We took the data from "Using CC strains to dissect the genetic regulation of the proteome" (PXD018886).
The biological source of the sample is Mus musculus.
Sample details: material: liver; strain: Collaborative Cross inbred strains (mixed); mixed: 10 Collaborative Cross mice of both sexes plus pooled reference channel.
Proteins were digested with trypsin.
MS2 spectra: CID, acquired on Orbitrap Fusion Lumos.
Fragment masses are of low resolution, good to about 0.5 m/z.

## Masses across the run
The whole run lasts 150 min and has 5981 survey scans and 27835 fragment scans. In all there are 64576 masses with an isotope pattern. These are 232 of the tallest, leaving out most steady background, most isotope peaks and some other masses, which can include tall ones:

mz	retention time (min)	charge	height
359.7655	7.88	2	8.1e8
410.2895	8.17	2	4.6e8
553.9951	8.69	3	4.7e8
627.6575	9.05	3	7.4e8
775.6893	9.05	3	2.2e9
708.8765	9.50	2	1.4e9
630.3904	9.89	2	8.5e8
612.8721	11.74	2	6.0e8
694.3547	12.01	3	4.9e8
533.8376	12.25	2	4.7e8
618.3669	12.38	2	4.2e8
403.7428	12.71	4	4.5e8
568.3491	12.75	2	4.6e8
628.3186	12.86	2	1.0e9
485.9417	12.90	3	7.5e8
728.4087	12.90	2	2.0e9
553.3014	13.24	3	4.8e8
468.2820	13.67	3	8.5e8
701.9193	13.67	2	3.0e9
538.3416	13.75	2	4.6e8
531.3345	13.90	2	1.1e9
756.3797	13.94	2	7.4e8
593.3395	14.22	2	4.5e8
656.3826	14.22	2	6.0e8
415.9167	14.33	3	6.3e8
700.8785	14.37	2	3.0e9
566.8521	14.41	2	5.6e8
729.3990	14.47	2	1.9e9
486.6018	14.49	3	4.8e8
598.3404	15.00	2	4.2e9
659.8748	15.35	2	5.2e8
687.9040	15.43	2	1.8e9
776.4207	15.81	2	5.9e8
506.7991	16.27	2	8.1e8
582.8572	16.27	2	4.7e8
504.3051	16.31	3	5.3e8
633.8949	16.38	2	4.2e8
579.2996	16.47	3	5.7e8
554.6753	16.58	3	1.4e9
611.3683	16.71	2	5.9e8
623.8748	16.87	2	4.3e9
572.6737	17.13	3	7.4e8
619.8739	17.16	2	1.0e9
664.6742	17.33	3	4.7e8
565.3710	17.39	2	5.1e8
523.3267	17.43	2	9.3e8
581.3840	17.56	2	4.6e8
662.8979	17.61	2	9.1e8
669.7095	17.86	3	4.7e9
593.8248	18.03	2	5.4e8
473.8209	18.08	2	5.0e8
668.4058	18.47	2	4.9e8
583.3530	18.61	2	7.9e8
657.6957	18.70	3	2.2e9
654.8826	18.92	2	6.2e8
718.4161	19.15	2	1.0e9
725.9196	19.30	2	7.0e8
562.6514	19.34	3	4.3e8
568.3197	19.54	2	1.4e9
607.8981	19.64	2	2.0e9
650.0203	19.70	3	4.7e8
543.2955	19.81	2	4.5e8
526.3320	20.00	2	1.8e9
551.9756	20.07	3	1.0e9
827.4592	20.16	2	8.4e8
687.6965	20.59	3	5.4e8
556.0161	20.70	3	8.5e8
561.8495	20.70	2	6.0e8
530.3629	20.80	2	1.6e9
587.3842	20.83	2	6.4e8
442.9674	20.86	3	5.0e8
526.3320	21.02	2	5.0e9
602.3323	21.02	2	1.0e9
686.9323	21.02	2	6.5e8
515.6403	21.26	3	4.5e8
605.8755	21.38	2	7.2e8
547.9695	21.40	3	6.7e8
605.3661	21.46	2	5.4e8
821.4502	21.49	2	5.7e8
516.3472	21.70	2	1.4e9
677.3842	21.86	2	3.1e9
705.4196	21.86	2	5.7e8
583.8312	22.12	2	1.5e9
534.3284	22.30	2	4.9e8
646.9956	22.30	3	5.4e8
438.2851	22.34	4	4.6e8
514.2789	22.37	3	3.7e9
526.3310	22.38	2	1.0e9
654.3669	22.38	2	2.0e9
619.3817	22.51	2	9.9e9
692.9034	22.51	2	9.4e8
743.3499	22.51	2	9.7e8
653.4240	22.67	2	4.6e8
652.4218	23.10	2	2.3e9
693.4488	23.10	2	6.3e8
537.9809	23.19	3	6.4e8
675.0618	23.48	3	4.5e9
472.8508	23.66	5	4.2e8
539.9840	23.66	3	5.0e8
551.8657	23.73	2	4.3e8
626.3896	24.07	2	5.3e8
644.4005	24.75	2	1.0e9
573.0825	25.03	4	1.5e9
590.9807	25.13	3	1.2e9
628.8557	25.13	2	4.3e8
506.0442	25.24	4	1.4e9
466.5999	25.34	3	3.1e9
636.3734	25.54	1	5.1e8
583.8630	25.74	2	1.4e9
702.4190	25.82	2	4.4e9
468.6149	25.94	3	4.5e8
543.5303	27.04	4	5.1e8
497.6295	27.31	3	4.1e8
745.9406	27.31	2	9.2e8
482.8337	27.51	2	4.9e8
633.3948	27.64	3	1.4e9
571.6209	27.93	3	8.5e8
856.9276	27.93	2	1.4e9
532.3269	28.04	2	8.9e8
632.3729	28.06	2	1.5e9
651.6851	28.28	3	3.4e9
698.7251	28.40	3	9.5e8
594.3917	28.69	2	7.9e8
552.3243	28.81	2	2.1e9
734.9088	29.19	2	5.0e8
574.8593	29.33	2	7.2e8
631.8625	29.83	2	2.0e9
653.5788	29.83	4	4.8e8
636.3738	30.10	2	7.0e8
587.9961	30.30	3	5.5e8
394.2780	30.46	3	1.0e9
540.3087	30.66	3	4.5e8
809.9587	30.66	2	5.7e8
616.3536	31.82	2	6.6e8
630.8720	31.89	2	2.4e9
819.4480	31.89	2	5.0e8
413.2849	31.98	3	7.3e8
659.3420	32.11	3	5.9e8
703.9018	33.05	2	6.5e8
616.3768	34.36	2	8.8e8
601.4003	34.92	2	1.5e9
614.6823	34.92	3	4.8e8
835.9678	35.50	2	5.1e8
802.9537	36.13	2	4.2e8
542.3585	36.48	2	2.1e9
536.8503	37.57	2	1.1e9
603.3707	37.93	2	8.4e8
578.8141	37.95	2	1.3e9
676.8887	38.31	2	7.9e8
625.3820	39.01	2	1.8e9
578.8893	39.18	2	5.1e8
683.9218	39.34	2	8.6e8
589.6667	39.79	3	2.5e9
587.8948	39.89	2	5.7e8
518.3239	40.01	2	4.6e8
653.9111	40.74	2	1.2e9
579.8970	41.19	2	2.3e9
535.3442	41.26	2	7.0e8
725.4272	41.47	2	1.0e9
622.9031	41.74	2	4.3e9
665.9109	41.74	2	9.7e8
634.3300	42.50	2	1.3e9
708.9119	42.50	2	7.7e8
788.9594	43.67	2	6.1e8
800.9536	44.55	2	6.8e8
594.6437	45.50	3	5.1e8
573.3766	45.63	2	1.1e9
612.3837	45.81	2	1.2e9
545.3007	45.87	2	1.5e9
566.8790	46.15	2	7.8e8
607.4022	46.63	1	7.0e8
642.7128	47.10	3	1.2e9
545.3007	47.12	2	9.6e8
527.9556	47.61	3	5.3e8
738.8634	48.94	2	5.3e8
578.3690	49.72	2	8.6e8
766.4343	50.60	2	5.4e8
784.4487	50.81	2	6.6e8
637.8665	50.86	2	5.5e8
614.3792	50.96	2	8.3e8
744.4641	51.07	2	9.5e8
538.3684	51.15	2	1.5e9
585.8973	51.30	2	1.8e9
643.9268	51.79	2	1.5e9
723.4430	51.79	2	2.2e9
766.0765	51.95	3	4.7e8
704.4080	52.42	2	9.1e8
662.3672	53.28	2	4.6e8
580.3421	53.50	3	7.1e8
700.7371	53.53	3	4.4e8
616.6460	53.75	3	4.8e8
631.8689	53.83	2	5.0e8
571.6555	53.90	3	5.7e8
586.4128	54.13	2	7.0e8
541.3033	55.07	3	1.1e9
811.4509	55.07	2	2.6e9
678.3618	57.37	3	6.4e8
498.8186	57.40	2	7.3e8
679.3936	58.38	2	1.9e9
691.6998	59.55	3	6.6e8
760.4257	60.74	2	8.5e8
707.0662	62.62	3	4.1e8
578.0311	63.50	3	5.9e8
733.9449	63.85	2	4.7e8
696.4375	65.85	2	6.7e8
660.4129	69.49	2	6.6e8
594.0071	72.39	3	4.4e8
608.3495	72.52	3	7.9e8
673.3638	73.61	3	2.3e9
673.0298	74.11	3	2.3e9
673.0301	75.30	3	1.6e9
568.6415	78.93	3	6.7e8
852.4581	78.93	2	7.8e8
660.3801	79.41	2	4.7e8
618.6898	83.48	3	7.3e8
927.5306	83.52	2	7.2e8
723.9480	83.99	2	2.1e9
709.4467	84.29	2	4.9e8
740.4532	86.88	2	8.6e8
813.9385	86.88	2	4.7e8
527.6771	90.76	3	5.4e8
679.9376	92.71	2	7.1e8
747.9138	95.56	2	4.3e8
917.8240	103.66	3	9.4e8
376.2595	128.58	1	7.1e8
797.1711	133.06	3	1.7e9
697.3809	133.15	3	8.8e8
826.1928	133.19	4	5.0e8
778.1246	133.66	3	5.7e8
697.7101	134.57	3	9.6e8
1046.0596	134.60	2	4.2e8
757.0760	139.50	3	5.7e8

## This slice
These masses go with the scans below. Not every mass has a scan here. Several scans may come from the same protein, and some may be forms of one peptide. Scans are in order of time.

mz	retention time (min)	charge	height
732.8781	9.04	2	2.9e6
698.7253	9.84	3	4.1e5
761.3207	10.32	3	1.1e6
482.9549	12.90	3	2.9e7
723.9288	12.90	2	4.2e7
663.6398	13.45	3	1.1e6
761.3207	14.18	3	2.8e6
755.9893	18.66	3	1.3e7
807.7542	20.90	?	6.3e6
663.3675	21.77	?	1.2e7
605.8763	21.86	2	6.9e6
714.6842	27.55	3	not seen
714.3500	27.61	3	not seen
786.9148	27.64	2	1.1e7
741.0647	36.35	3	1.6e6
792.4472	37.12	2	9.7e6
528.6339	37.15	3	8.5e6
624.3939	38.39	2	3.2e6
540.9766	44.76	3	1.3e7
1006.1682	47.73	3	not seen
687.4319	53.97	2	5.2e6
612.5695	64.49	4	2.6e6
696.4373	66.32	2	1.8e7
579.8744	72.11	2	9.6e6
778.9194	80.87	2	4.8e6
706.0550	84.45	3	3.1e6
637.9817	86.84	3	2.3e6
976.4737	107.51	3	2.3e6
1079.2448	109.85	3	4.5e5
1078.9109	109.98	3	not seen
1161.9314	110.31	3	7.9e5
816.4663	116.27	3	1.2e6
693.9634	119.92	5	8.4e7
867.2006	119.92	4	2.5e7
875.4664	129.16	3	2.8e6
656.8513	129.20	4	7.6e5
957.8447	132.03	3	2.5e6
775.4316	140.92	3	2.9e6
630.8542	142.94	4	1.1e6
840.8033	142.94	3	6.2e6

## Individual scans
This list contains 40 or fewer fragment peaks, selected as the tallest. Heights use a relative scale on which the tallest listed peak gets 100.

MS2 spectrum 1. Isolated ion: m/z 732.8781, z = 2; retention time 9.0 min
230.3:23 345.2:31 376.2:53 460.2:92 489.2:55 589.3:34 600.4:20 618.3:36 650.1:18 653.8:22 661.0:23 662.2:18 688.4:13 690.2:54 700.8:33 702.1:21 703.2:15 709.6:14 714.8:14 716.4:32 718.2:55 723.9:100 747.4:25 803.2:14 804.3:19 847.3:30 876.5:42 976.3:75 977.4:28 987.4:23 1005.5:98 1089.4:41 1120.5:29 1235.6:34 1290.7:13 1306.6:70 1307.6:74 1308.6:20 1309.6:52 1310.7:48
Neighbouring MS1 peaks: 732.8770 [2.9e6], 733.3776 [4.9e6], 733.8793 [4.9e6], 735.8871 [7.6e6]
Assignments: y1 +K(+229.16) 376.2, y2 +L 489.2, y3 +E 618.3, y4 +E 747.4, y5 +E 876.5, y6 +E 1005.5, y7 +D 1120.5, b1 +(+229.16)-D 345.2, b2 +D 460.2, b3 +E 589.3, b4 +E 718.2, b5 +E 847.3, b6 +E 976.3, b7 +L 1089.4, y3-H2O 600.4, precursor-H2O(2+) 723.9, b6 M+1 977.4
Plausible peptides:
1. (+229.16)-DDEEEELK(+229.16) (0.99)
From: Beta-catenin-like protein 1 (Ctnnbl1, Q9CWL8)

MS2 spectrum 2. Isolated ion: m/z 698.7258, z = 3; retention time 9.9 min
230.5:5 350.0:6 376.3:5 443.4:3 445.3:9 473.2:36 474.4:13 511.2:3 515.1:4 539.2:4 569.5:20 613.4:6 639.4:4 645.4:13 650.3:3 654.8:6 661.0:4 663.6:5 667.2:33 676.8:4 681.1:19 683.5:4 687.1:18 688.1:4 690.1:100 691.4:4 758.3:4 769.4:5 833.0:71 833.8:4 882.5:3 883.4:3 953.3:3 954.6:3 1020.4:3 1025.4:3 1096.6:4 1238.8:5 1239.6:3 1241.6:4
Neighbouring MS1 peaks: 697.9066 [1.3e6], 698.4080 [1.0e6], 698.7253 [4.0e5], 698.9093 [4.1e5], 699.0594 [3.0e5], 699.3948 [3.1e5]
Assignments: no assignments
Plausible peptides: unassigned

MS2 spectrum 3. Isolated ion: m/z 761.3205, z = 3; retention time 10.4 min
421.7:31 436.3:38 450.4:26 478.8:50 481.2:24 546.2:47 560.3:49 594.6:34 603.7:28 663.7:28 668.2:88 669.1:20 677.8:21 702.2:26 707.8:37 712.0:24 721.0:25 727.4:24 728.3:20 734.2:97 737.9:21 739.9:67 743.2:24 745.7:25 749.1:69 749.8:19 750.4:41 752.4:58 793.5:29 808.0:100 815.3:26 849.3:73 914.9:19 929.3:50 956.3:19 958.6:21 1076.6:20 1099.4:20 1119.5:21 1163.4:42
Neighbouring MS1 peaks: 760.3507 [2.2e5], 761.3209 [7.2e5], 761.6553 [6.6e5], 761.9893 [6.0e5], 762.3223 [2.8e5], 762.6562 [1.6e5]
Assignments: y4 436.3, y6 +TM 668.2, y7 +F 815.3, y8 +N 929.3, y10 +SM(+15.99) 1163.4, y11(2+) +Y 663.7, y13(2+) +GG 721.0, b3 +(+229.16)-GGH 481.2, b5 +MD 727.4, b6(2+) +D 421.7, b7(2+) +G 450.4, b8 +G 956.3, b8(2+) 478.8, b9 +Y 1119.5, b9(2+) 560.3, b10(2+) +S 603.7, b12(2+) +M(+15.99)N 734.2, b13(2+) +F 808.0, b10-H2O(2+) 594.6, b14-H2O(2+) 849.3, b15-H2O(2+) 914.9, y6 M+1 669.1
Plausible peptides:
1. (+229.16)-GGHMDDGGYSM(+15.99)NFTMSSSR (0.99)
From: RNA-binding motif protein, X chromosome (Rbmx, Q9WV02)

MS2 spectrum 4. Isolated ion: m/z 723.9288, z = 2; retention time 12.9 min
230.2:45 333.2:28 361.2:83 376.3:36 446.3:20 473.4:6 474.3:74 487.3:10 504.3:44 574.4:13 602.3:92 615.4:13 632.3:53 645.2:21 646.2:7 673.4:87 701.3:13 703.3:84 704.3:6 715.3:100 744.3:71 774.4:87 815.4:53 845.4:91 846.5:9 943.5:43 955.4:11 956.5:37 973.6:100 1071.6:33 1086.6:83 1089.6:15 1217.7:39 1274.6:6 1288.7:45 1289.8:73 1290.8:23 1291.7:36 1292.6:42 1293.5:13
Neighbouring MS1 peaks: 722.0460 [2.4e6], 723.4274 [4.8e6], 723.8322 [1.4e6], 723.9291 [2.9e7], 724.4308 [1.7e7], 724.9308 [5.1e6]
Assignments: y1 +K(+229.16) 376.3, y2 +Q 504.3, y3 +Q 632.3, y4 +A 703.3, y5 +A 774.4, y6 +A 845.4, y7 +Q 973.6, y8 +I 1086.6, b1 +(+229.16)-M 361.2, b2 +I 474.3, b3 +Q 602.3, b4 +A 673.4, b5 +A 744.3, b6 +A 815.4, b7 +Q 943.5, b8 +Q 1071.6, y3-NH3 615.4, y7-H2O 955.4, a1 333.2, a2 446.3, a3 574.4, a4 645.2, y2-NH3 or y7(2+) 487.3, precursor-H2O(2+) 715.3, y4 M+1 704.3, y6 M+1 846.5
Plausible peptides:
1. (+229.16)-MIQAAAQQK(+229.16) (0.99)
From: Sedoheptulokinase (Shpk, Q9D5J6)

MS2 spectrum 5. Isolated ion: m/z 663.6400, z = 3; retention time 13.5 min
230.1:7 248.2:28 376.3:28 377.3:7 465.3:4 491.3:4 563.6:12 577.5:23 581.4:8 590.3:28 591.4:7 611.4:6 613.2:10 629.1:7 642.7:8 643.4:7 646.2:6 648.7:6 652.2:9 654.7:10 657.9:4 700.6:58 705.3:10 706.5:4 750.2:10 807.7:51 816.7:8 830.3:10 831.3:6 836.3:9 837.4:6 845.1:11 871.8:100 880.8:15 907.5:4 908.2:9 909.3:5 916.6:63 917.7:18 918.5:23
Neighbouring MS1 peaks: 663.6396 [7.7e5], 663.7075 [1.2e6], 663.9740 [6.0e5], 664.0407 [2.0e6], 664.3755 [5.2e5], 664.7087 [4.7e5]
Assignments: b10(2+) 629.1, b12(2+) +WG 750.2, b13(2+) +D 807.7, b15(2+) +EA 908.2, y7 or b6 830.3, precursor-H2O(3+) 657.9
Plausible peptides:
1. (+229.16)-EAEAAEAEEPWGDEAR (0.60)
From: Menin (Men1, O88559), if the peptide is right

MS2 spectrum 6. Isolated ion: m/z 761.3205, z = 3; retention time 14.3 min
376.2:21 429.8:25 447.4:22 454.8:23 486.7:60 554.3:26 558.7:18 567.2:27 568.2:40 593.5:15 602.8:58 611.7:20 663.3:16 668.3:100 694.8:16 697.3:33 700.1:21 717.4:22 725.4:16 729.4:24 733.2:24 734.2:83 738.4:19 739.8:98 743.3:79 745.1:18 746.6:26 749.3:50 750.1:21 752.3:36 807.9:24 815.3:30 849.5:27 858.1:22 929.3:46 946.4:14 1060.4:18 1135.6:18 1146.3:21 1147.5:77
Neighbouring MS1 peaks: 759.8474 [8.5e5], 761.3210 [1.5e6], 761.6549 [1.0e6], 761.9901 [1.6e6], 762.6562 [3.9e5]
Same precursor as scan 3, but 4 min later. A modification may sit on another residue here, which would move the fragments between the two sites. The peaks in common include scan 3's b12(2+), b13(2+), y6, y7 and y8.
Assignments: y5 567.2, y6 +T 668.3, y7 +F 815.3, y8 +N 929.3, y9 +M 1060.4, y10 +S 1147.5, b5 743.3, b6(2+) +D 429.8, b8(2+) +GG 486.7, b9(2+) +Y 568.2, b10(2+) +S 611.7, b12(2+) +MN 734.2, b13(2+) +F 807.9, b10-H2O(2+) 602.8, b14-H2O(2+) 849.5, b12-H2O(2+) or b5-H2O 725.4
Plausible peptides:
1. (+229.16)-GGHM(+15.99)DDGGYSMNFTMSSSR (0.99)
From: RNA-binding motif protein, X chromosome (Rbmx, Q9WV02)

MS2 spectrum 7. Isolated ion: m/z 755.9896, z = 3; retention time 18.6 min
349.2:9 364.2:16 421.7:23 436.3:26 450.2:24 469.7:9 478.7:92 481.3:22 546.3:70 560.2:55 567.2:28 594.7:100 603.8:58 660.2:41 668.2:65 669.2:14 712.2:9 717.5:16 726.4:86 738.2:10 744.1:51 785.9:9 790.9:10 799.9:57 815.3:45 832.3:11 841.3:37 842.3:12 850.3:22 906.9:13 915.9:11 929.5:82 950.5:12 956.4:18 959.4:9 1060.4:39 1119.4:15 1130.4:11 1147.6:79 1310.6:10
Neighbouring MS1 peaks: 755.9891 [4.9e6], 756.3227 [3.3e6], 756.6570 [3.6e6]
Compared with scan 3, this peptide measures about 15.99 Da lighter. Shared peaks include that scan's b8(2+), b9, b9(2+), b10(2+), y4, y6, y7 and y8. Shifted by that mass, divided by the ion's charge: scan 3's b12(2+) to 726.4, b13(2+) to 799.9, y10 to 1147.6.
Assignments: y3 +SSR 349.2, y4 +S 436.3, y5 +M 567.2, y6 +T 668.2, y7 +F 815.3, y8 +N 929.5, y9 +M 1060.4, y10 +S 1147.6, y11 +Y 1310.6, b3 +(+229.16)-GGH 481.3, b5(2+) +MD 364.2, b6(2+) +D 421.7, b7(2+) +G 450.2, b8 +G 956.4, b8(2+) 478.7, b9 +Y 1119.4, b9(2+) 560.2, b10(2+) +S 603.8, b12(2+) +MN 726.4, b13(2+) +F 799.9, b14(2+) +T 850.3, b15(2+) +M 915.9, b16(2+) +S 959.4, y10-NH3 1130.4, b10-H2O(2+) 594.7, b12-H2O(2+) 717.5, b13-H2O(2+) 790.9, b14-H2O(2+) 841.3, b15-H2O(2+) 906.9, b16-H2O(2+) 950.5
Plausible peptides:
1. (+229.16)-GGHMDDGGYSMNFTMSSSR (0.99)
From: RNA-binding motif protein, X chromosome (Rbmx, Q9WV02)

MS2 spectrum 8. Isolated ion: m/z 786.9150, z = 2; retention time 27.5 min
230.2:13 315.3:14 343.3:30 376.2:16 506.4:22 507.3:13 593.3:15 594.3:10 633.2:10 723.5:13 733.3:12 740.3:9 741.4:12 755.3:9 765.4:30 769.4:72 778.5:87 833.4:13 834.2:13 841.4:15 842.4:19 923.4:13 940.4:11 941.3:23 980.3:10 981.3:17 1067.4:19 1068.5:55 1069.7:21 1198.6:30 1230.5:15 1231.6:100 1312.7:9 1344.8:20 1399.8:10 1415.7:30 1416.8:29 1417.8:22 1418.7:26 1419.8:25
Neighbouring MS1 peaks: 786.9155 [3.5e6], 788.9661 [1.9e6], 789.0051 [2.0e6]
Assignments: y3 +NSR 376.2, y5 +QE 633.2, y7 +TV 833.4, y8 +F 980.3, y9 +S 1067.4, y10 +Y 1230.5, b1 +(+229.16)-L 343.3, b2 +Y 506.4, b3 +S 593.3, b4 +F 740.3, b5 +T 841.4, b6 +V 940.4, b7 +Q 1068.5, a1 315.3
Plausible peptides:
1. (+229.16)-LYSFTVQENSR (0.99)
From: Desmocollin-2 (Dsc2, P55292)

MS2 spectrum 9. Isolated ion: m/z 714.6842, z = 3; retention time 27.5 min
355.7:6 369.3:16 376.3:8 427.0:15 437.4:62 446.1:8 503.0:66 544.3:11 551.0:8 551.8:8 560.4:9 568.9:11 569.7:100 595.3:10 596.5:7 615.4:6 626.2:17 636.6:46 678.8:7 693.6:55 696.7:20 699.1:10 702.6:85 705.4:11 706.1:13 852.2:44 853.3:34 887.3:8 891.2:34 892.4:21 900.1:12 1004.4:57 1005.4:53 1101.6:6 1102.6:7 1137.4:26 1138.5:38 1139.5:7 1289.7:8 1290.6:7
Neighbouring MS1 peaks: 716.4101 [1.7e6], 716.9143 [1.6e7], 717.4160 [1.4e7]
Assignments: y3 +PPR 369.3, y5 +PE 595.3, y7 +PC(+57.02) 852.2, y7(2+) 427.0, y10 +PST 1137.4, y10(2+) 569.7, y11(2+) +L 626.2, b3 +(+229.16)-GPC(+57.02) 544.3, b6 +PSY 891.2, b7 +L 1004.4, b7(2+) 503.0, b8 +P 1101.6, b8(2+) 551.8, b10 +ST 1289.7, b11(2+) +P 693.6, b14(2+) +C(+57.02)PE 887.3, y10-H2O(2+) 560.4, b10-H2O(2+) 636.6, b6 M+1 892.4, b10 M+1 1290.6
Plausible peptides:
1. (+229.16)-GPC(+57.02)PSYLPSTPC(+57.02)PEPPR picked at isotope +1 (0.90)
From: Cyclic AMP-responsive element-binding protein 3-like protein 3 (Creb3l3, Q91XE9)

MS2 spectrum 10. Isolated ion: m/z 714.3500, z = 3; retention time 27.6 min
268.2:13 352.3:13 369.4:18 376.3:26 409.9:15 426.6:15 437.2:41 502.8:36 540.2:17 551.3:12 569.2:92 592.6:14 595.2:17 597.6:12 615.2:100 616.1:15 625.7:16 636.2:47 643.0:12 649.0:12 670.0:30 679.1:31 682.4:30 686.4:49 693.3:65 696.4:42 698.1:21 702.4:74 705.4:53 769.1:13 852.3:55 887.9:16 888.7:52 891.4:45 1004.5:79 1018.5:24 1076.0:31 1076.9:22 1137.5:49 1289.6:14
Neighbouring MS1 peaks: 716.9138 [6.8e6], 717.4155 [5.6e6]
Assignments: y7 852.3, y7(2+) 426.6, y10 +PST 1137.5, y10(2+) 569.2, y11(2+) +L 625.7, b6 891.4, b7 +L 1004.5, b8(2+) +P 551.3, b10 +ST 1289.6, b10-H2O(2+) 636.2, y3 or y6-H2O(2+) 369.4, y5 or b9(2+) 595.2
Plausible peptides:
1. (+229.16)-GPC(+57.02)PSYLPSTPC(+57.02)PEPPR (0.90)
From: Cyclic AMP-responsive element-binding protein 3-like protein 3 (Creb3l3, Q91XE9)

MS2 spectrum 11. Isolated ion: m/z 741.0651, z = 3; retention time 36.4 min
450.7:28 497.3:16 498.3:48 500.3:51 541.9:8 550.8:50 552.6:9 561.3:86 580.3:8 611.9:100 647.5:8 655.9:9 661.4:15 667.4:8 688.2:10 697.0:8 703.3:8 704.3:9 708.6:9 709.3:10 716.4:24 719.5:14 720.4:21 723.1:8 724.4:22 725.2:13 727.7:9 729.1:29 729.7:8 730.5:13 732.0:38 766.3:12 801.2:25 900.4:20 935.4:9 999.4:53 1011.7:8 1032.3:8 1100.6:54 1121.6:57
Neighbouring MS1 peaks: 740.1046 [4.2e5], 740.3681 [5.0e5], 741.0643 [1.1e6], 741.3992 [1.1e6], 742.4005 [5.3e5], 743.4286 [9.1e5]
Assignments: y3 +GM(+15.99)K(+229.16) 580.3, y8 1121.6, y8(2+) 561.3, y9(2+) +T 611.9, y10(2+) +V 661.4, b4 688.2, b5 +I 801.2, b6 +V 900.4, b7 +V 999.4, b7(2+) 500.3, b8 +T 1100.6, b8(2+) 550.8, b11(2+) +PNQ 720.4, b8-H2O(2+) 541.9, b10-H2O(2+) 647.5
Plausible peptides:
1. (+229.16)-LSEEIVVTPNQDSGM(+15.99)K(+229.16) (0.90)
From: Zinc finger CCCH domain-containing protein 14 (Zc3h14, Q8BJ05)

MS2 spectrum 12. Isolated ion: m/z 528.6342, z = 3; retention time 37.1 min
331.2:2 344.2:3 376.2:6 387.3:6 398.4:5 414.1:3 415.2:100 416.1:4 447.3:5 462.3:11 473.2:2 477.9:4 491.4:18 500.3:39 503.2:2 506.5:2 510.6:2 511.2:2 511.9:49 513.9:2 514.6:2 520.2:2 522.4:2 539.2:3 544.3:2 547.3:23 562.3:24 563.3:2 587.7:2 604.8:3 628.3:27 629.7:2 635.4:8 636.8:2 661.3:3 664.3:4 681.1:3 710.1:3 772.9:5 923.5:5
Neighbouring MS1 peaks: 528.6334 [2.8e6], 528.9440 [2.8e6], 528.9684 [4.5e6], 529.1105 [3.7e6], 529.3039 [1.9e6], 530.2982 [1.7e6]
Assignments: y1 +K(+229.16) 376.2, y2 +D 491.4, y3 +A 562.3, y4 +V 661.3, y4(2+) 331.2, b4 664.3, b5(2+) +M 398.4, b6 +Q 923.5, b6(2+) 462.3, b7(2+) +V 511.9, b8(2+) +A 547.3, b9(2+) +D 604.8, y2-H2O 473.2, y3-H2O 544.3, y3 M+1 563.3
Plausible peptides:
1. (+229.16)-YLSAMQVADK(+229.16) (0.99)
From: Beta-catenin-like protein 1 (Ctnnbl1, Q9CWL8)

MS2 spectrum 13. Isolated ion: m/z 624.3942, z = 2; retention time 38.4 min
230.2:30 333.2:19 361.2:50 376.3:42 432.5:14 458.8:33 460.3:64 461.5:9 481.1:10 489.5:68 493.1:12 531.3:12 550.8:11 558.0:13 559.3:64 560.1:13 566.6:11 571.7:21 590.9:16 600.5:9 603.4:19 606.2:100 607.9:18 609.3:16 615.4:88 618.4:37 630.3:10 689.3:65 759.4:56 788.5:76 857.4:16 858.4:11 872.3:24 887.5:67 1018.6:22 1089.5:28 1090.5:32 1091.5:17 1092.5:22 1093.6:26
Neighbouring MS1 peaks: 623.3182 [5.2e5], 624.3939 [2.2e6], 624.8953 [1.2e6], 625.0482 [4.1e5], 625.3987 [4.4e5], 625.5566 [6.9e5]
Assignments: y1 +K(+229.16) 376.3, y2 +L 489.5, y3 +E 618.4, y4 +A 689.3, y5 +V 788.5, y6 +V 887.5, b1 +(+229.16)-M 361.2, b2 +V 460.3, b3 +V 559.3, b4 +A 630.3, b5 +E 759.4, b6 +L 872.3, y3-H2O 600.5, a1 333.2, a3 531.3, precursor-H2O(2+) 615.4, b2 M+1 461.5, b3 M+1 560.1
Plausible peptides:
1. (+229.16)-MVVAELK(+229.16) (0.99)
From: A-kinase anchor protein 9 (Akap9, Q70FJ1)

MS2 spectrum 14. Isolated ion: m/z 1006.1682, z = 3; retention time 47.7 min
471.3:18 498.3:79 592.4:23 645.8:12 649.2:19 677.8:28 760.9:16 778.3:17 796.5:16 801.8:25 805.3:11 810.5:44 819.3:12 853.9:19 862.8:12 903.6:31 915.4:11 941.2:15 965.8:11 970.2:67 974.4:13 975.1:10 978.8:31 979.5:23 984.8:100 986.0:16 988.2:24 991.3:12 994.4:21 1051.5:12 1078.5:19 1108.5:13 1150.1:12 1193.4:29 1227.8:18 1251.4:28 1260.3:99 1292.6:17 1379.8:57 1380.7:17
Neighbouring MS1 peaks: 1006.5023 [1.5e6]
Assignments: y4 498.3, y8 915.4, y9 +Y 1078.5, y10 +D 1193.4, y11 +V 1292.6, y12 +S 1379.8, b2 +(+229.16)-IQ 471.3, b8(2+) 592.4, b9(2+) +N 649.2, b10(2+) +G 677.8, b13(2+) +PSV 819.3, b14(2+) +S 862.8, b16(2+) +VD 970.2, b17(2+) +Y 1051.5, b18(2+) +N 1108.5, b21(2+) +TSD 1260.3, b12-H2O(2+) 760.9, b13-H2O(2+) 810.5, b14-H2O(2+) 853.9, b15-H2O(2+) 903.6, b19-H2O(2+) 1150.1, y12 M+1 1380.7
Plausible peptides:
1. (+229.16)-IQGM(+15.99)EHLENGPSVSVDYNTSDPLIR (0.99)
From: Tensin-1 (Tns1, E9Q0S6)

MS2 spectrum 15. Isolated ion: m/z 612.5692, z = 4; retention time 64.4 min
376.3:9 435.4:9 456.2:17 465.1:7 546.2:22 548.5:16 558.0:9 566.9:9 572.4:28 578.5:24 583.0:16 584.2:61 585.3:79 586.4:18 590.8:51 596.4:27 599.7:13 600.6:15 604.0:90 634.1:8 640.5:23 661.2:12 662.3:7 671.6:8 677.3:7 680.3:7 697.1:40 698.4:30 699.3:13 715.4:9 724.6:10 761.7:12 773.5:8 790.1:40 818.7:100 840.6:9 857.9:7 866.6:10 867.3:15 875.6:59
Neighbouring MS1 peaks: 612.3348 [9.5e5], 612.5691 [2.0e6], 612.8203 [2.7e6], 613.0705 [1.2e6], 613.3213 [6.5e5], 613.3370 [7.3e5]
Assignments: y5 661.2, y9(2+) 583.0, y10(2+) +D 640.5, y11(2+) +L 697.1, y11(3+) 465.1, y13(2+) +GE 790.1, y14(2+) +G 818.7, y15(2+) +N 875.6, b2 +(+229.16)-LI 456.2, b3 +E 585.3, b4 +I 698.4, b3 M+1 586.4, b4 M+1 699.3
Plausible peptides:
1. (+229.16)-LIEINGGELDHNHDLEMIR (0.99)
From: A-kinase anchor protein 9 (Akap9, Q70FJ1)

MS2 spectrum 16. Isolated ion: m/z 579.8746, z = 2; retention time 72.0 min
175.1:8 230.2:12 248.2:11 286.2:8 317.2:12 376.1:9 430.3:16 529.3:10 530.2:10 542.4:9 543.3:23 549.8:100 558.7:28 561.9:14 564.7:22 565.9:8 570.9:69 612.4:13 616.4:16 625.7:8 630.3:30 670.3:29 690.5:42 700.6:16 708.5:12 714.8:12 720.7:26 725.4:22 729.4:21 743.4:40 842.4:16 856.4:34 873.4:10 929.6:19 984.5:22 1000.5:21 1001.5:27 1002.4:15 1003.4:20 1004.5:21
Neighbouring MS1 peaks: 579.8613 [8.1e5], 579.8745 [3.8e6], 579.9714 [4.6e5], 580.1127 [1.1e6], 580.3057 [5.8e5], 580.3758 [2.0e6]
Assignments: y1 +R 175.1, y4 +ILQ 529.3, y5 +S 616.4, y6 +L 729.4, y7 +L 842.4, b1 +(+229.16)-S 317.2, b2 +L 430.3, b3 +L 543.3, b4 +S 630.3, b5 +I 743.4, b6 +L 856.4, b7 +Q 984.5, y2-NH3 286.2, b4-H2O 612.4, b5-H2O 725.4, precursor-H2O(2+) 570.9
Plausible peptides:
1. (+229.16)-SLLSILQR (0.95)
From: E3 ubiquitin-protein ligase HUWE1 (Huwe1, Q7TMY8) (or a close relative)

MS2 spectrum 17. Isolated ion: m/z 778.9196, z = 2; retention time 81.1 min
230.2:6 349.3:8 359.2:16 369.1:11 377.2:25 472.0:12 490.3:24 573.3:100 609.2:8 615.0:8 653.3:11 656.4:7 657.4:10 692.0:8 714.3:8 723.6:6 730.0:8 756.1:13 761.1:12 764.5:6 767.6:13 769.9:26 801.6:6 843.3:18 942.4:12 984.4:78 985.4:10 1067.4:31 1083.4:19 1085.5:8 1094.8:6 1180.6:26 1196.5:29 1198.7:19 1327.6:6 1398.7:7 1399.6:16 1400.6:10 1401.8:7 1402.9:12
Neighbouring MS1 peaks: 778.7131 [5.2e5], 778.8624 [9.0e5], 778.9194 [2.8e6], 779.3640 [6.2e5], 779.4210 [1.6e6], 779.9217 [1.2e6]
Assignments: y4 573.3, y8 1067.4, y9 +I 1180.6, b1 +(+229.16)-F 377.2, b2 +I 490.3, b3 +Y 653.3, b6 +ESD 984.4, b7 +V 1083.4, b8 +L 1196.5, b4-H2O 764.5, a1 349.3, precursor-H2O(2+) 769.9, b6 M+1 985.4
Plausible peptides:
1. (+229.16)-FIYESDVLWR (0.99)
From: Nicotinamide/nicotinic acid mononucleotide adenylyltransferase 1 (Nmnat1, Q9EPA7)

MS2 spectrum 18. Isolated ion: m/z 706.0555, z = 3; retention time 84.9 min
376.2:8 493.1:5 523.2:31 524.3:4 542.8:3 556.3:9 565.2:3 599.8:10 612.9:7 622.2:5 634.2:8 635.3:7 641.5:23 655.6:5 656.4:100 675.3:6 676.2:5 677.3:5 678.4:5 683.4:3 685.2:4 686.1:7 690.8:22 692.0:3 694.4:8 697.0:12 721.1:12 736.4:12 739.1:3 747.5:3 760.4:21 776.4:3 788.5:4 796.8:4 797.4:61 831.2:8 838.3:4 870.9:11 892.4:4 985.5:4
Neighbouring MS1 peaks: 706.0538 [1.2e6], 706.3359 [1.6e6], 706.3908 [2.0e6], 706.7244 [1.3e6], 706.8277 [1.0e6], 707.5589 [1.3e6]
Assignments: y1 +K(+229.16) 376.2, y2 +F 523.2, y4 +NV 736.4, y6 +GV 892.4, b5 838.3, b8(2+) +TN(+0.98)G 556.3, b9(2+) +L 612.9, b10(2+) +G 641.5, b11(2+) +V 690.8, b13(2+) +NV 797.4, b14(2+) +F 870.9, b4-H2O 721.1, y2 M+1 524.3
Plausible peptides:
1. (+229.16)-C(+57.02)SYVVTN(+0.98)GLGVNVFK(+229.16) (0.85)
From: Nicotinamide phosphoribosyltransferase (Nampt, Q99KQ4)

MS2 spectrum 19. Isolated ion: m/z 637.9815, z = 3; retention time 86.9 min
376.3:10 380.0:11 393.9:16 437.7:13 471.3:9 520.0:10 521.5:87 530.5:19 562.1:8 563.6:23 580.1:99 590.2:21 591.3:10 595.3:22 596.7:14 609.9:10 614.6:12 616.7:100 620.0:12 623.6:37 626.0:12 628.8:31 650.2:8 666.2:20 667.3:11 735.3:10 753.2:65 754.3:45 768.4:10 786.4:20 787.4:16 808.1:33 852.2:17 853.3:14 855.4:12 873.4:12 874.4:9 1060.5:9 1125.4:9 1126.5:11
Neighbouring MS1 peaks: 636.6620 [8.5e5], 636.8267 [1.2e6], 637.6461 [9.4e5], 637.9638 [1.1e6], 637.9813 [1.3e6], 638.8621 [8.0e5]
Assignments: no assignments
Plausible peptides: not identified

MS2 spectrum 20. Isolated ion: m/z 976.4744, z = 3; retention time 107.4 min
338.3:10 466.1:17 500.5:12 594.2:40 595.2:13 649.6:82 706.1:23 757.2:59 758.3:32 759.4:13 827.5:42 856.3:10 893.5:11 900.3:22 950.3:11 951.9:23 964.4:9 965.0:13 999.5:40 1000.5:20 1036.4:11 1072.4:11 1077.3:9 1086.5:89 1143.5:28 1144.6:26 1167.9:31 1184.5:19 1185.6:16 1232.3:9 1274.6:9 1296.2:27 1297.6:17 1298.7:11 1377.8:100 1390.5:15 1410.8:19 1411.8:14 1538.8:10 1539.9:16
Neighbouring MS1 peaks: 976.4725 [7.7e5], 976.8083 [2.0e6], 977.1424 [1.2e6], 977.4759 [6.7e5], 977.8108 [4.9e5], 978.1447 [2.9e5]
Assignments: y2 +YR 338.3, y3 +Q 466.1, y4 +Q 594.2, y5 +Y 757.2, y6 +V 856.3, y8 +DD 1086.5, y9 +G 1143.5, y10 +M 1274.6, y16(2+) 965.0, b7 900.3, b8 +V 999.5, b10 +GQ 1184.5, b11 +L 1297.6, b11(2+) 649.6, b12 +L 1410.8, b12(2+) 706.1, b13 +Q 1538.8, b14(2+) +D 827.5, b18(2+) 1036.4, b20(2+) +VY 1167.9, y4 M+1 595.2, y5 M+1 758.3, b8 M+1 1000.5, b10 M+1 1185.6, b11 M+1 1298.7, b12 M+1 1411.8
Plausible peptides:
1. (+229.16)-PGGTTQEVGQLLQDMGDDVYQQYR (0.98)
From: E3 ubiquitin-protein ligase HUWE1 (Huwe1, Q7TMY8)

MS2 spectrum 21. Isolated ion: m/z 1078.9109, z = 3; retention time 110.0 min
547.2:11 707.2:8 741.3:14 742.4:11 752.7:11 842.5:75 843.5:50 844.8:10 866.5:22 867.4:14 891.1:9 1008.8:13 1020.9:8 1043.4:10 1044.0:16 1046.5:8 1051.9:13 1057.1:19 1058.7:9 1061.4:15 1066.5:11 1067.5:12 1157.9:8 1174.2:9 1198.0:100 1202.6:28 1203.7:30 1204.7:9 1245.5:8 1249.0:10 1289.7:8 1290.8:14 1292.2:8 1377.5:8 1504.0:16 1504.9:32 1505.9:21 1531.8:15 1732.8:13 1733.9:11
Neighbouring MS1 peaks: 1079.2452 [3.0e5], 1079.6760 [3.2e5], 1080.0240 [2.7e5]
Assignments: y5 547.2, y11 1202.6, y12 +S 1289.7, y16(2+) 866.5, y19(2+) +PC(+57.02)L 1051.9, b5 741.3, b6 +T 842.5, b12 1504.0, b6 M+1 843.5
Plausible peptides:
1. (+229.16)-ALLTITPPPPC(+57.02)LPEESSPSQETLSTALR (0.90)
From: Rho guanine nucleotide exchange factor 40 (Arhgef40, Q3UPH7)

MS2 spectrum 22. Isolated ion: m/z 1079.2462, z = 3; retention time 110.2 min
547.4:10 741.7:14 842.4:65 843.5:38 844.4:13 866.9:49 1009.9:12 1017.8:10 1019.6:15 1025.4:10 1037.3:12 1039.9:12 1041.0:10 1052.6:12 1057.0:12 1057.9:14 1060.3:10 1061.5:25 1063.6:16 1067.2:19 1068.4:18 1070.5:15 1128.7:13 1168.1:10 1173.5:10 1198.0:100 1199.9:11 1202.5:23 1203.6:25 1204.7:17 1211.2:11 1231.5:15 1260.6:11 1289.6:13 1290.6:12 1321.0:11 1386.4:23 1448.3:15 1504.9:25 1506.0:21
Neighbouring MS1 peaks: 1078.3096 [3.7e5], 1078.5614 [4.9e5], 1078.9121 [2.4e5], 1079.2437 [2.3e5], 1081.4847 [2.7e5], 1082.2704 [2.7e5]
Assignments: y5 547.4, y11 1202.5, y12 +S 1289.6, b6 842.4, b20(2+) 1173.5, b6 M+1 843.5, y12 M+1 1290.6
Plausible peptides:
1. (+229.16)-ALLTITPPPPC(+57.02)LPEESSPSQETLSTALR picked at isotope +1 (0.50)
2. (+229.16)-ALLTITPPPPC(+57.02)LPEESSPSQ(+0.98)ETLSTALR (0.05)
From: Rho guanine nucleotide exchange factor 40 (Arhgef40, Q3UPH7), if the peptide is right

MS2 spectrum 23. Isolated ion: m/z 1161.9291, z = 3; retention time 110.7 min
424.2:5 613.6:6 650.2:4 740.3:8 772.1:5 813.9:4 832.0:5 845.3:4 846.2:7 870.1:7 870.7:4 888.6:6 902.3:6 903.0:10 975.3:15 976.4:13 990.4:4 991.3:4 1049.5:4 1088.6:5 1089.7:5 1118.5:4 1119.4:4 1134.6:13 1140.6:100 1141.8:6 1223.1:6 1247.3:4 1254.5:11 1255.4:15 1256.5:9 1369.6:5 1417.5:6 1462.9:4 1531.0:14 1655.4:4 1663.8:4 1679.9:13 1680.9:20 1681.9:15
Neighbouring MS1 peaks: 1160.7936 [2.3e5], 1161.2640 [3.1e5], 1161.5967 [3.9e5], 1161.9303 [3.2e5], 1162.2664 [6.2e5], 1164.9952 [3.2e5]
Assignments: y8 990.4, y9 +Q(+0.98) 1119.4, y10 +H 1256.5, y11 +L 1369.6, y14 +PTL 1680.9, y21(2+) 1254.5, b2 +(+229.16)-GH 424.2, b4 +PE 650.2, b8 1088.6, b12(2+) 772.1, b20(2+) 1247.3, y7-NH3 902.3, y14-NH3 1663.8, y15-H2O(2+) 888.6, b24(3+) or b7 975.3, y14 M+1 1681.9
Plausible peptides:
1. (+229.16)-GHPEPLDLHLGM(+15.99)FLPTLLHQ(+0.98)ATEEQQER picked at isotope +1 (0.60)
2. (+229.16)-GHPEPLDLHLGM(+15.99)FLPTLLHQATEEQ(+0.98)QER picked at isotope +1 (0.15)
3. (+229.16)-GHPEPLDLHLGM(+15.99)FLPTLLHQATEEQQ(+0.98)ER picked at isotope +1 (0.15)
From: Acyl-coenzyme A oxidase (Q8C168)

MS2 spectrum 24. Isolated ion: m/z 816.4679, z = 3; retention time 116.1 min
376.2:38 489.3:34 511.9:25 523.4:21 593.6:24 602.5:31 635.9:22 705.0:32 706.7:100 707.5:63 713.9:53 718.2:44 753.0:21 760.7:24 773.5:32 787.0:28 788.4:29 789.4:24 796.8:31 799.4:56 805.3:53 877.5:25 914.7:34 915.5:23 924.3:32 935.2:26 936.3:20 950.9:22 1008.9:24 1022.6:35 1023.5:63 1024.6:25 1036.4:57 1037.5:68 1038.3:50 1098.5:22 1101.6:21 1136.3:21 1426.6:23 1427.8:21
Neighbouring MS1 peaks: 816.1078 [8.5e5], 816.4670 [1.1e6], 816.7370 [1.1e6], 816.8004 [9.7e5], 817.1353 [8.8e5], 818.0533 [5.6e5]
Assignments: y1 +K(+229.16) 376.2, y2 +I 489.3, y3 +L 602.5, y7 1022.6, y7(2+) 511.9, y8(2+) +Y 593.6, y10(2+) +PE 706.7, y14(2+) 924.3, y16(2+) +TP 1023.5, b8 1036.4, b12-H2O(2+) 753.0
Plausible peptides:
1. (+229.16)-ATTPDGYTPEYPLPLLIK(+229.16) (0.99)
From: Desmocollin-2 (Dsc2, P55292)

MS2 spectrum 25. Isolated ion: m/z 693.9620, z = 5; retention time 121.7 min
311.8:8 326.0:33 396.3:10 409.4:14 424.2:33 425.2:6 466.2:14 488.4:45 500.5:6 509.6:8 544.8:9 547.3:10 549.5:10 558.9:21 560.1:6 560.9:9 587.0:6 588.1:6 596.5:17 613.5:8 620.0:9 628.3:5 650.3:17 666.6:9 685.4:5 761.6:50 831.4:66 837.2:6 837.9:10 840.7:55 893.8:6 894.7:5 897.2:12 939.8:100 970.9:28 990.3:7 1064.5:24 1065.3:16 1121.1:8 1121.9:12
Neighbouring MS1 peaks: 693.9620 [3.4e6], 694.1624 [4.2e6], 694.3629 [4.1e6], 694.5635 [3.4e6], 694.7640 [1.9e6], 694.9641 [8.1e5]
Assignments: y8 990.3, y10(2+) +HQ 628.3, y14(2+) 840.7, y14(3+) 560.9, y15(2+) +L 897.2, y16(2+) +F 970.9, y18(2+) +GM 1064.5, y19(2+) +L 1121.1, y21(3+) +LH 831.4, y24(3+) +PLD 939.8, b2 +(+229.16)-GH 424.2, b4 +PE 650.3, b4(2+) 326.0, b7(2+) +PLD 488.4, b8(2+) +L 544.8, b9(2+) +H 613.5, b13(2+) 837.9, b14(2+) +L 893.8, b14(3+) 596.5, a2 396.3, b2 M+1 425.2
Plausible peptides:
1. (+229.16)-GHPEPLDLHLGMFLPTLLHQATEEQQER (0.99)
From: Acyl-coenzyme A oxidase (Q8C168)

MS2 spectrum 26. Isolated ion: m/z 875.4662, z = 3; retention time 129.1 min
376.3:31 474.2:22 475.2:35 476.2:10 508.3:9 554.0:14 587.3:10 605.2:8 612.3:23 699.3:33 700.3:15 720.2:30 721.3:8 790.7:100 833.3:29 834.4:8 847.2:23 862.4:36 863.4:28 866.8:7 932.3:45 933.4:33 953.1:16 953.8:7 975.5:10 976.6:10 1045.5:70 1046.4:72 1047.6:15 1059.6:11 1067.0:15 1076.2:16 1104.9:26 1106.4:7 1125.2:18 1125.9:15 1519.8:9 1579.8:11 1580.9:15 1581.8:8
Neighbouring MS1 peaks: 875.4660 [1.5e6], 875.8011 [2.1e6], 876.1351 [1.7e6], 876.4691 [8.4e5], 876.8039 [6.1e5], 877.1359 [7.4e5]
Assignments: y1 +K(+229.16) 376.3, y2 +V 475.2, y3 +H 612.3, y4 +S 699.3, y5 +Y 862.4, y6 +L 975.5, y7 +M 1106.4, y7(2+) 554.0, y11 1579.8, y11(2+) 790.7, y12(2+) +L 847.2, y14(2+) +LV 953.1, b2 +(+229.16)-DY 508.3, b3 +P 605.2, b4 +D 720.2, b5 +L 833.3, b6 +V 932.3, b7 +L 1045.5, b17(2+) 1125.2, b16-NH3(2+) or b16-H2O(2+) 1067.0, y2 M+1 476.2, y4 M+1 700.3, b4 M+1 721.3, b5 M+1 834.4, b6 M+1 933.4
Plausible peptides:
1. (+229.16)-DYPDLVLPNFDMLYSHVK(+229.16) (0.99)
From: Exportin-5 (Xpo5, Q924C1)

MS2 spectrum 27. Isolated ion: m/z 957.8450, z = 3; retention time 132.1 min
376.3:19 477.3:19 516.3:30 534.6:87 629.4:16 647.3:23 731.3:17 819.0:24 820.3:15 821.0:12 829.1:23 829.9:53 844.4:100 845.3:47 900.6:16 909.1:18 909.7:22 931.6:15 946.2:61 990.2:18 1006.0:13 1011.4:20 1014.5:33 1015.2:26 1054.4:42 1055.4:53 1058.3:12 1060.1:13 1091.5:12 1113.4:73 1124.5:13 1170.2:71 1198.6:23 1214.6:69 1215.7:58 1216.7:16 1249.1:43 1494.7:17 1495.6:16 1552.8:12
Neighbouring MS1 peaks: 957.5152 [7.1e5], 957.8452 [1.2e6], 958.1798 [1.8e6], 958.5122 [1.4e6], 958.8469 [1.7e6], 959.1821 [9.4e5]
Assignments: y1 +K(+229.16) 376.3, y2 +T 477.3, y3 +G 534.6, y4 +L 647.3, y13(2+) 829.9, y14(2+) +C(+57.02) 909.7, y16(2+) +PI 1014.5, b4 731.3, b5 +L 844.4, b7 +PI 1054.4, b8 +C(+57.02) 1214.6, b17(2+) 1113.4, b20(2+) +LGT 1249.1, y4-H2O 629.4, y14-H2O(2+) 900.6, b5 M+1 845.3, b8 M+1 1215.7
Plausible peptides:
1. (+229.16)-NNLC(+57.02)LPIC(+57.02)PPNIESMEILGTK(+229.16) (0.90)
From: Lymphocyte antigen 6A-2/6E-1 (Ly6a, P05533)

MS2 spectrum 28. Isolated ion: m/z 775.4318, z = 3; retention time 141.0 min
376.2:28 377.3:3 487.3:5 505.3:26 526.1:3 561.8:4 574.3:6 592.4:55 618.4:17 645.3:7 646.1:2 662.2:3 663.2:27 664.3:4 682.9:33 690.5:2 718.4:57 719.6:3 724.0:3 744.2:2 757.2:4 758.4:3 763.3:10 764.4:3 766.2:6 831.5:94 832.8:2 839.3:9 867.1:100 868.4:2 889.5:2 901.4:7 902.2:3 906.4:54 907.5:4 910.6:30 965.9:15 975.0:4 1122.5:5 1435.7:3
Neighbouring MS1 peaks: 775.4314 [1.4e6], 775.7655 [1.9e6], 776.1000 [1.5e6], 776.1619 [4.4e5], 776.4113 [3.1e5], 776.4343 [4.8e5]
Assignments: y1 +K(+229.16) 376.2, y2 +E 505.3, y3 +S 592.4, y4 +A 663.2, y6 +II 889.5, b5 839.3, b8 +PAD 1122.5, b8(2+) 561.8, b9(2+) +I 618.4, b10(2+) +E 682.9, b11 +A 1435.7, b11(2+) 718.4, b13(2+) +II 831.5, b14(2+) +A 867.1, b15(2+) +S 910.6, y2-H2O 487.3, y3-H2O 574.3, y4-H2O 645.3, b15-H2O(2+) 901.4, y4 M+1 664.3
Plausible peptides:
1. (+229.16)-FSFIDPADIEAIIASEK(+229.16) (0.99)
From: A-kinase anchor protein 9 (Akap9, Q70FJ1)

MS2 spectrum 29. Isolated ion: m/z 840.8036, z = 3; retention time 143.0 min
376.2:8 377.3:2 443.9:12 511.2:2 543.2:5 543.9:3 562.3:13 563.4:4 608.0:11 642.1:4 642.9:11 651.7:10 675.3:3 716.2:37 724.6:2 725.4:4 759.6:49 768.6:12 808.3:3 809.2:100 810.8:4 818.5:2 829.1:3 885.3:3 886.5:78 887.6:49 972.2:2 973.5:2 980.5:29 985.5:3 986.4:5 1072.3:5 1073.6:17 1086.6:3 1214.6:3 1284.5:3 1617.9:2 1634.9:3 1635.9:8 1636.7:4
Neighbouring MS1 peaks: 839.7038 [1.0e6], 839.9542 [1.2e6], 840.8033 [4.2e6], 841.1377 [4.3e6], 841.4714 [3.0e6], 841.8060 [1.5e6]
Assignments: y1 +K(+229.16) 376.2, y2 +W 562.3, y3 +L 675.3, y5 +PN 886.5, y5(2+) 443.9, y6 +V 985.5, b9 1214.6, b9(2+) 608.0, b10(2+) +S 651.7, b12(2+) +FS 768.6, b13 +V 1634.9, b16(2+) +PNL 980.5, b11-H2O(2+) 716.2, b12-H2O(2+) 759.6, b13-H2O(2+) 809.2, y1 M+1 377.3, y2 M+1 563.4, y5 M+1 887.6
Plausible peptides:
1. (+229.16)-LLC(+57.02)GADLLESFSVPNLWK(+229.16) (0.90)
From: Nicotinamide/nicotinic acid mononucleotide adenylyltransferase 1 (Nmnat1, Q9EPA7)

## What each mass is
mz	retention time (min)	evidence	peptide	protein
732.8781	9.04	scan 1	(+229.16)-DDEEEELK(+229.16)	Ctnnbl1
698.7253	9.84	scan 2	unassigned	-
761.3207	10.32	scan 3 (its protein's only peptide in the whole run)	(+229.16)-GGHMDDGGYSM(+15.99)NFTMSSSR	Rbmx (rests on one peptide)
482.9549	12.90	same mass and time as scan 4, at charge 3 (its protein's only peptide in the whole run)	(+229.16)-MIQAAAQQK(+229.16)	Shpk (rests on one peptide)
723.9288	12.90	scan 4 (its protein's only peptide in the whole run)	(+229.16)-MIQAAAQQK(+229.16)	Shpk (rests on one peptide)
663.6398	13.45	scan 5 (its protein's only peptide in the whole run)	(+229.16)-EAEAAEAEEPWGDEAR (uncertain)	Men1, if the peptide is right (rests on one peptide)
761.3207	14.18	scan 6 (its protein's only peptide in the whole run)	(+229.16)-GGHM(+15.99)DDGGYSMNFTMSSSR	Rbmx (rests on one peptide)
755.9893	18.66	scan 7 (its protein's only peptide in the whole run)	(+229.16)-GGHMDDGGYSMNFTMSSSR	Rbmx (rests on one peptide)
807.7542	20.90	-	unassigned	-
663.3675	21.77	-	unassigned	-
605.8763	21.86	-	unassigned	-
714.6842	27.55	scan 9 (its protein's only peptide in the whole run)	(+229.16)-GPC(+57.02)PSYLPSTPC(+57.02)PEPPR picked at isotope +1	Creb3l3 (rests on one peptide)
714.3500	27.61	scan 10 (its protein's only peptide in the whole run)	(+229.16)-GPC(+57.02)PSYLPSTPC(+57.02)PEPPR	Creb3l3 (rests on one peptide)
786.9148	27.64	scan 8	(+229.16)-LYSFTVQENSR	Dsc2
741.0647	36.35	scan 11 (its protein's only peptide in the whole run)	(+229.16)-LSEEIVVTPNQDSGM(+15.99)K(+229.16)	Zc3h14 (rests on one peptide)
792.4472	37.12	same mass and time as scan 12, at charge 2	(+229.16)-YLSAMQVADK(+229.16)	Ctnnbl1
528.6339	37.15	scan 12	(+229.16)-YLSAMQVADK(+229.16)	Ctnnbl1
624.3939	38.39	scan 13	(+229.16)-MVVAELK(+229.16)	Akap9
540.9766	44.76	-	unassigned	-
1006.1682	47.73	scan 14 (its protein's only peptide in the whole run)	(+229.16)-IQGM(+15.99)EHLENGPSVSVDYNTSDPLIR	Tns1 (rests on one peptide)
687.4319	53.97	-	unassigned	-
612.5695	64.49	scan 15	(+229.16)-LIEINGGELDHNHDLEMIR	Akap9
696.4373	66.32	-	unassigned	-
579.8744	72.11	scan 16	(+229.16)-SLLSILQR	Huwe1 (or a close relative)
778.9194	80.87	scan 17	(+229.16)-FIYESDVLWR	Nmnat1
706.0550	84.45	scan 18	(+229.16)-C(+57.02)SYVVTN(+0.98)GLGVNVFK(+229.16)	Nampt
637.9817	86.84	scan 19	unassigned	-
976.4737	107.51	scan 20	(+229.16)-PGGTTQEVGQLLQDMGDDVYQQYR	Huwe1
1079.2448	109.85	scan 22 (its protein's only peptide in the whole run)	(+229.16)-ALLTITPPPPC(+57.02)LPEESSPSQETLSTALR picked at isotope +1 (uncertain)	Arhgef40, if the peptide is right (rests on one peptide)
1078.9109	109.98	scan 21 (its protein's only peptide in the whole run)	(+229.16)-ALLTITPPPPC(+57.02)LPEESSPSQETLSTALR	Arhgef40 (rests on one peptide)
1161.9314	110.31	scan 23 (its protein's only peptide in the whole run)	(+229.16)-GHPEPLDLHLGM(+15.99)FLPTLLHQ(+0.98)ATEEQQER picked at isotope +1 (uncertain)	Acyl-coenzyme A oxidase (Q8C168) (rests on one peptide)
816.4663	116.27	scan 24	(+229.16)-ATTPDGYTPEYPLPLLIK(+229.16)	Dsc2
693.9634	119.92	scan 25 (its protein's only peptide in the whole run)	(+229.16)-GHPEPLDLHLGMFLPTLLHQATEEQQER	Acyl-coenzyme A oxidase (Q8C168) (rests on one peptide)
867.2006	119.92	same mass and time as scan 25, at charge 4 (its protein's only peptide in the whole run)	(+229.16)-GHPEPLDLHLGMFLPTLLHQATEEQQER	Acyl-coenzyme A oxidase (Q8C168) (rests on one peptide)
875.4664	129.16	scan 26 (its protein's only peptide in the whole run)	(+229.16)-DYPDLVLPNFDMLYSHVK(+229.16)	Xpo5 (rests on one peptide)
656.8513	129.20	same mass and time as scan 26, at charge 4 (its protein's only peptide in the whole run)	(+229.16)-DYPDLVLPNFDMLYSHVK(+229.16)	Xpo5 (rests on one peptide)
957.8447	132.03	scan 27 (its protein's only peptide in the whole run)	(+229.16)-NNLC(+57.02)LPIC(+57.02)PPNIESMEILGTK(+229.16)	Ly6a (rests on one peptide)
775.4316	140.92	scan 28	(+229.16)-FSFIDPADIEAIIASEK(+229.16)	Akap9
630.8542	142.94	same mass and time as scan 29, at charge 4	(+229.16)-LLC(+57.02)GADLLESFSVPNLWK(+229.16)	Nmnat1
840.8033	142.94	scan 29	(+229.16)-LLC(+57.02)GADLLESFSVPNLWK(+229.16)	Nmnat1

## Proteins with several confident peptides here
- Scans 1 and 12: 2 peptides of Beta-catenin-like protein 1 (Ctnnbl1, Q9CWL8). These scans cover residues 20-27 and 448-457 of its 563 residues.
- Scans 8 and 24: 2 peptides of Desmocollin-2 (Dsc2, P55292). These scans cover residues 215-232 and 247-257 of its 902 residues.
- Scans 13, 15 and 28: 3 peptides of A-kinase anchor protein 9 (Akap9, Q70FJ1). These scans cover residues 3050-3056, 3388-3406 and 3526-3542 of its 3797 residues.
- Scans 16 and 20: 2 peptides of E3 ubiquitin-protein ligase HUWE1 (Huwe1, Q7TMY8). These scans cover residues 1969-1992 and 3225-3232 of its 4377 residues. 1 of the peptides could also come from a close relative.
- Scans 17 and 29: 2 peptides of Nicotinamide/nicotinic acid mononucleotide adenylyltransferase 1 (Nmnat1, Q9EPA7). These scans cover residues 154-171 and 197-206 of its 285 residues.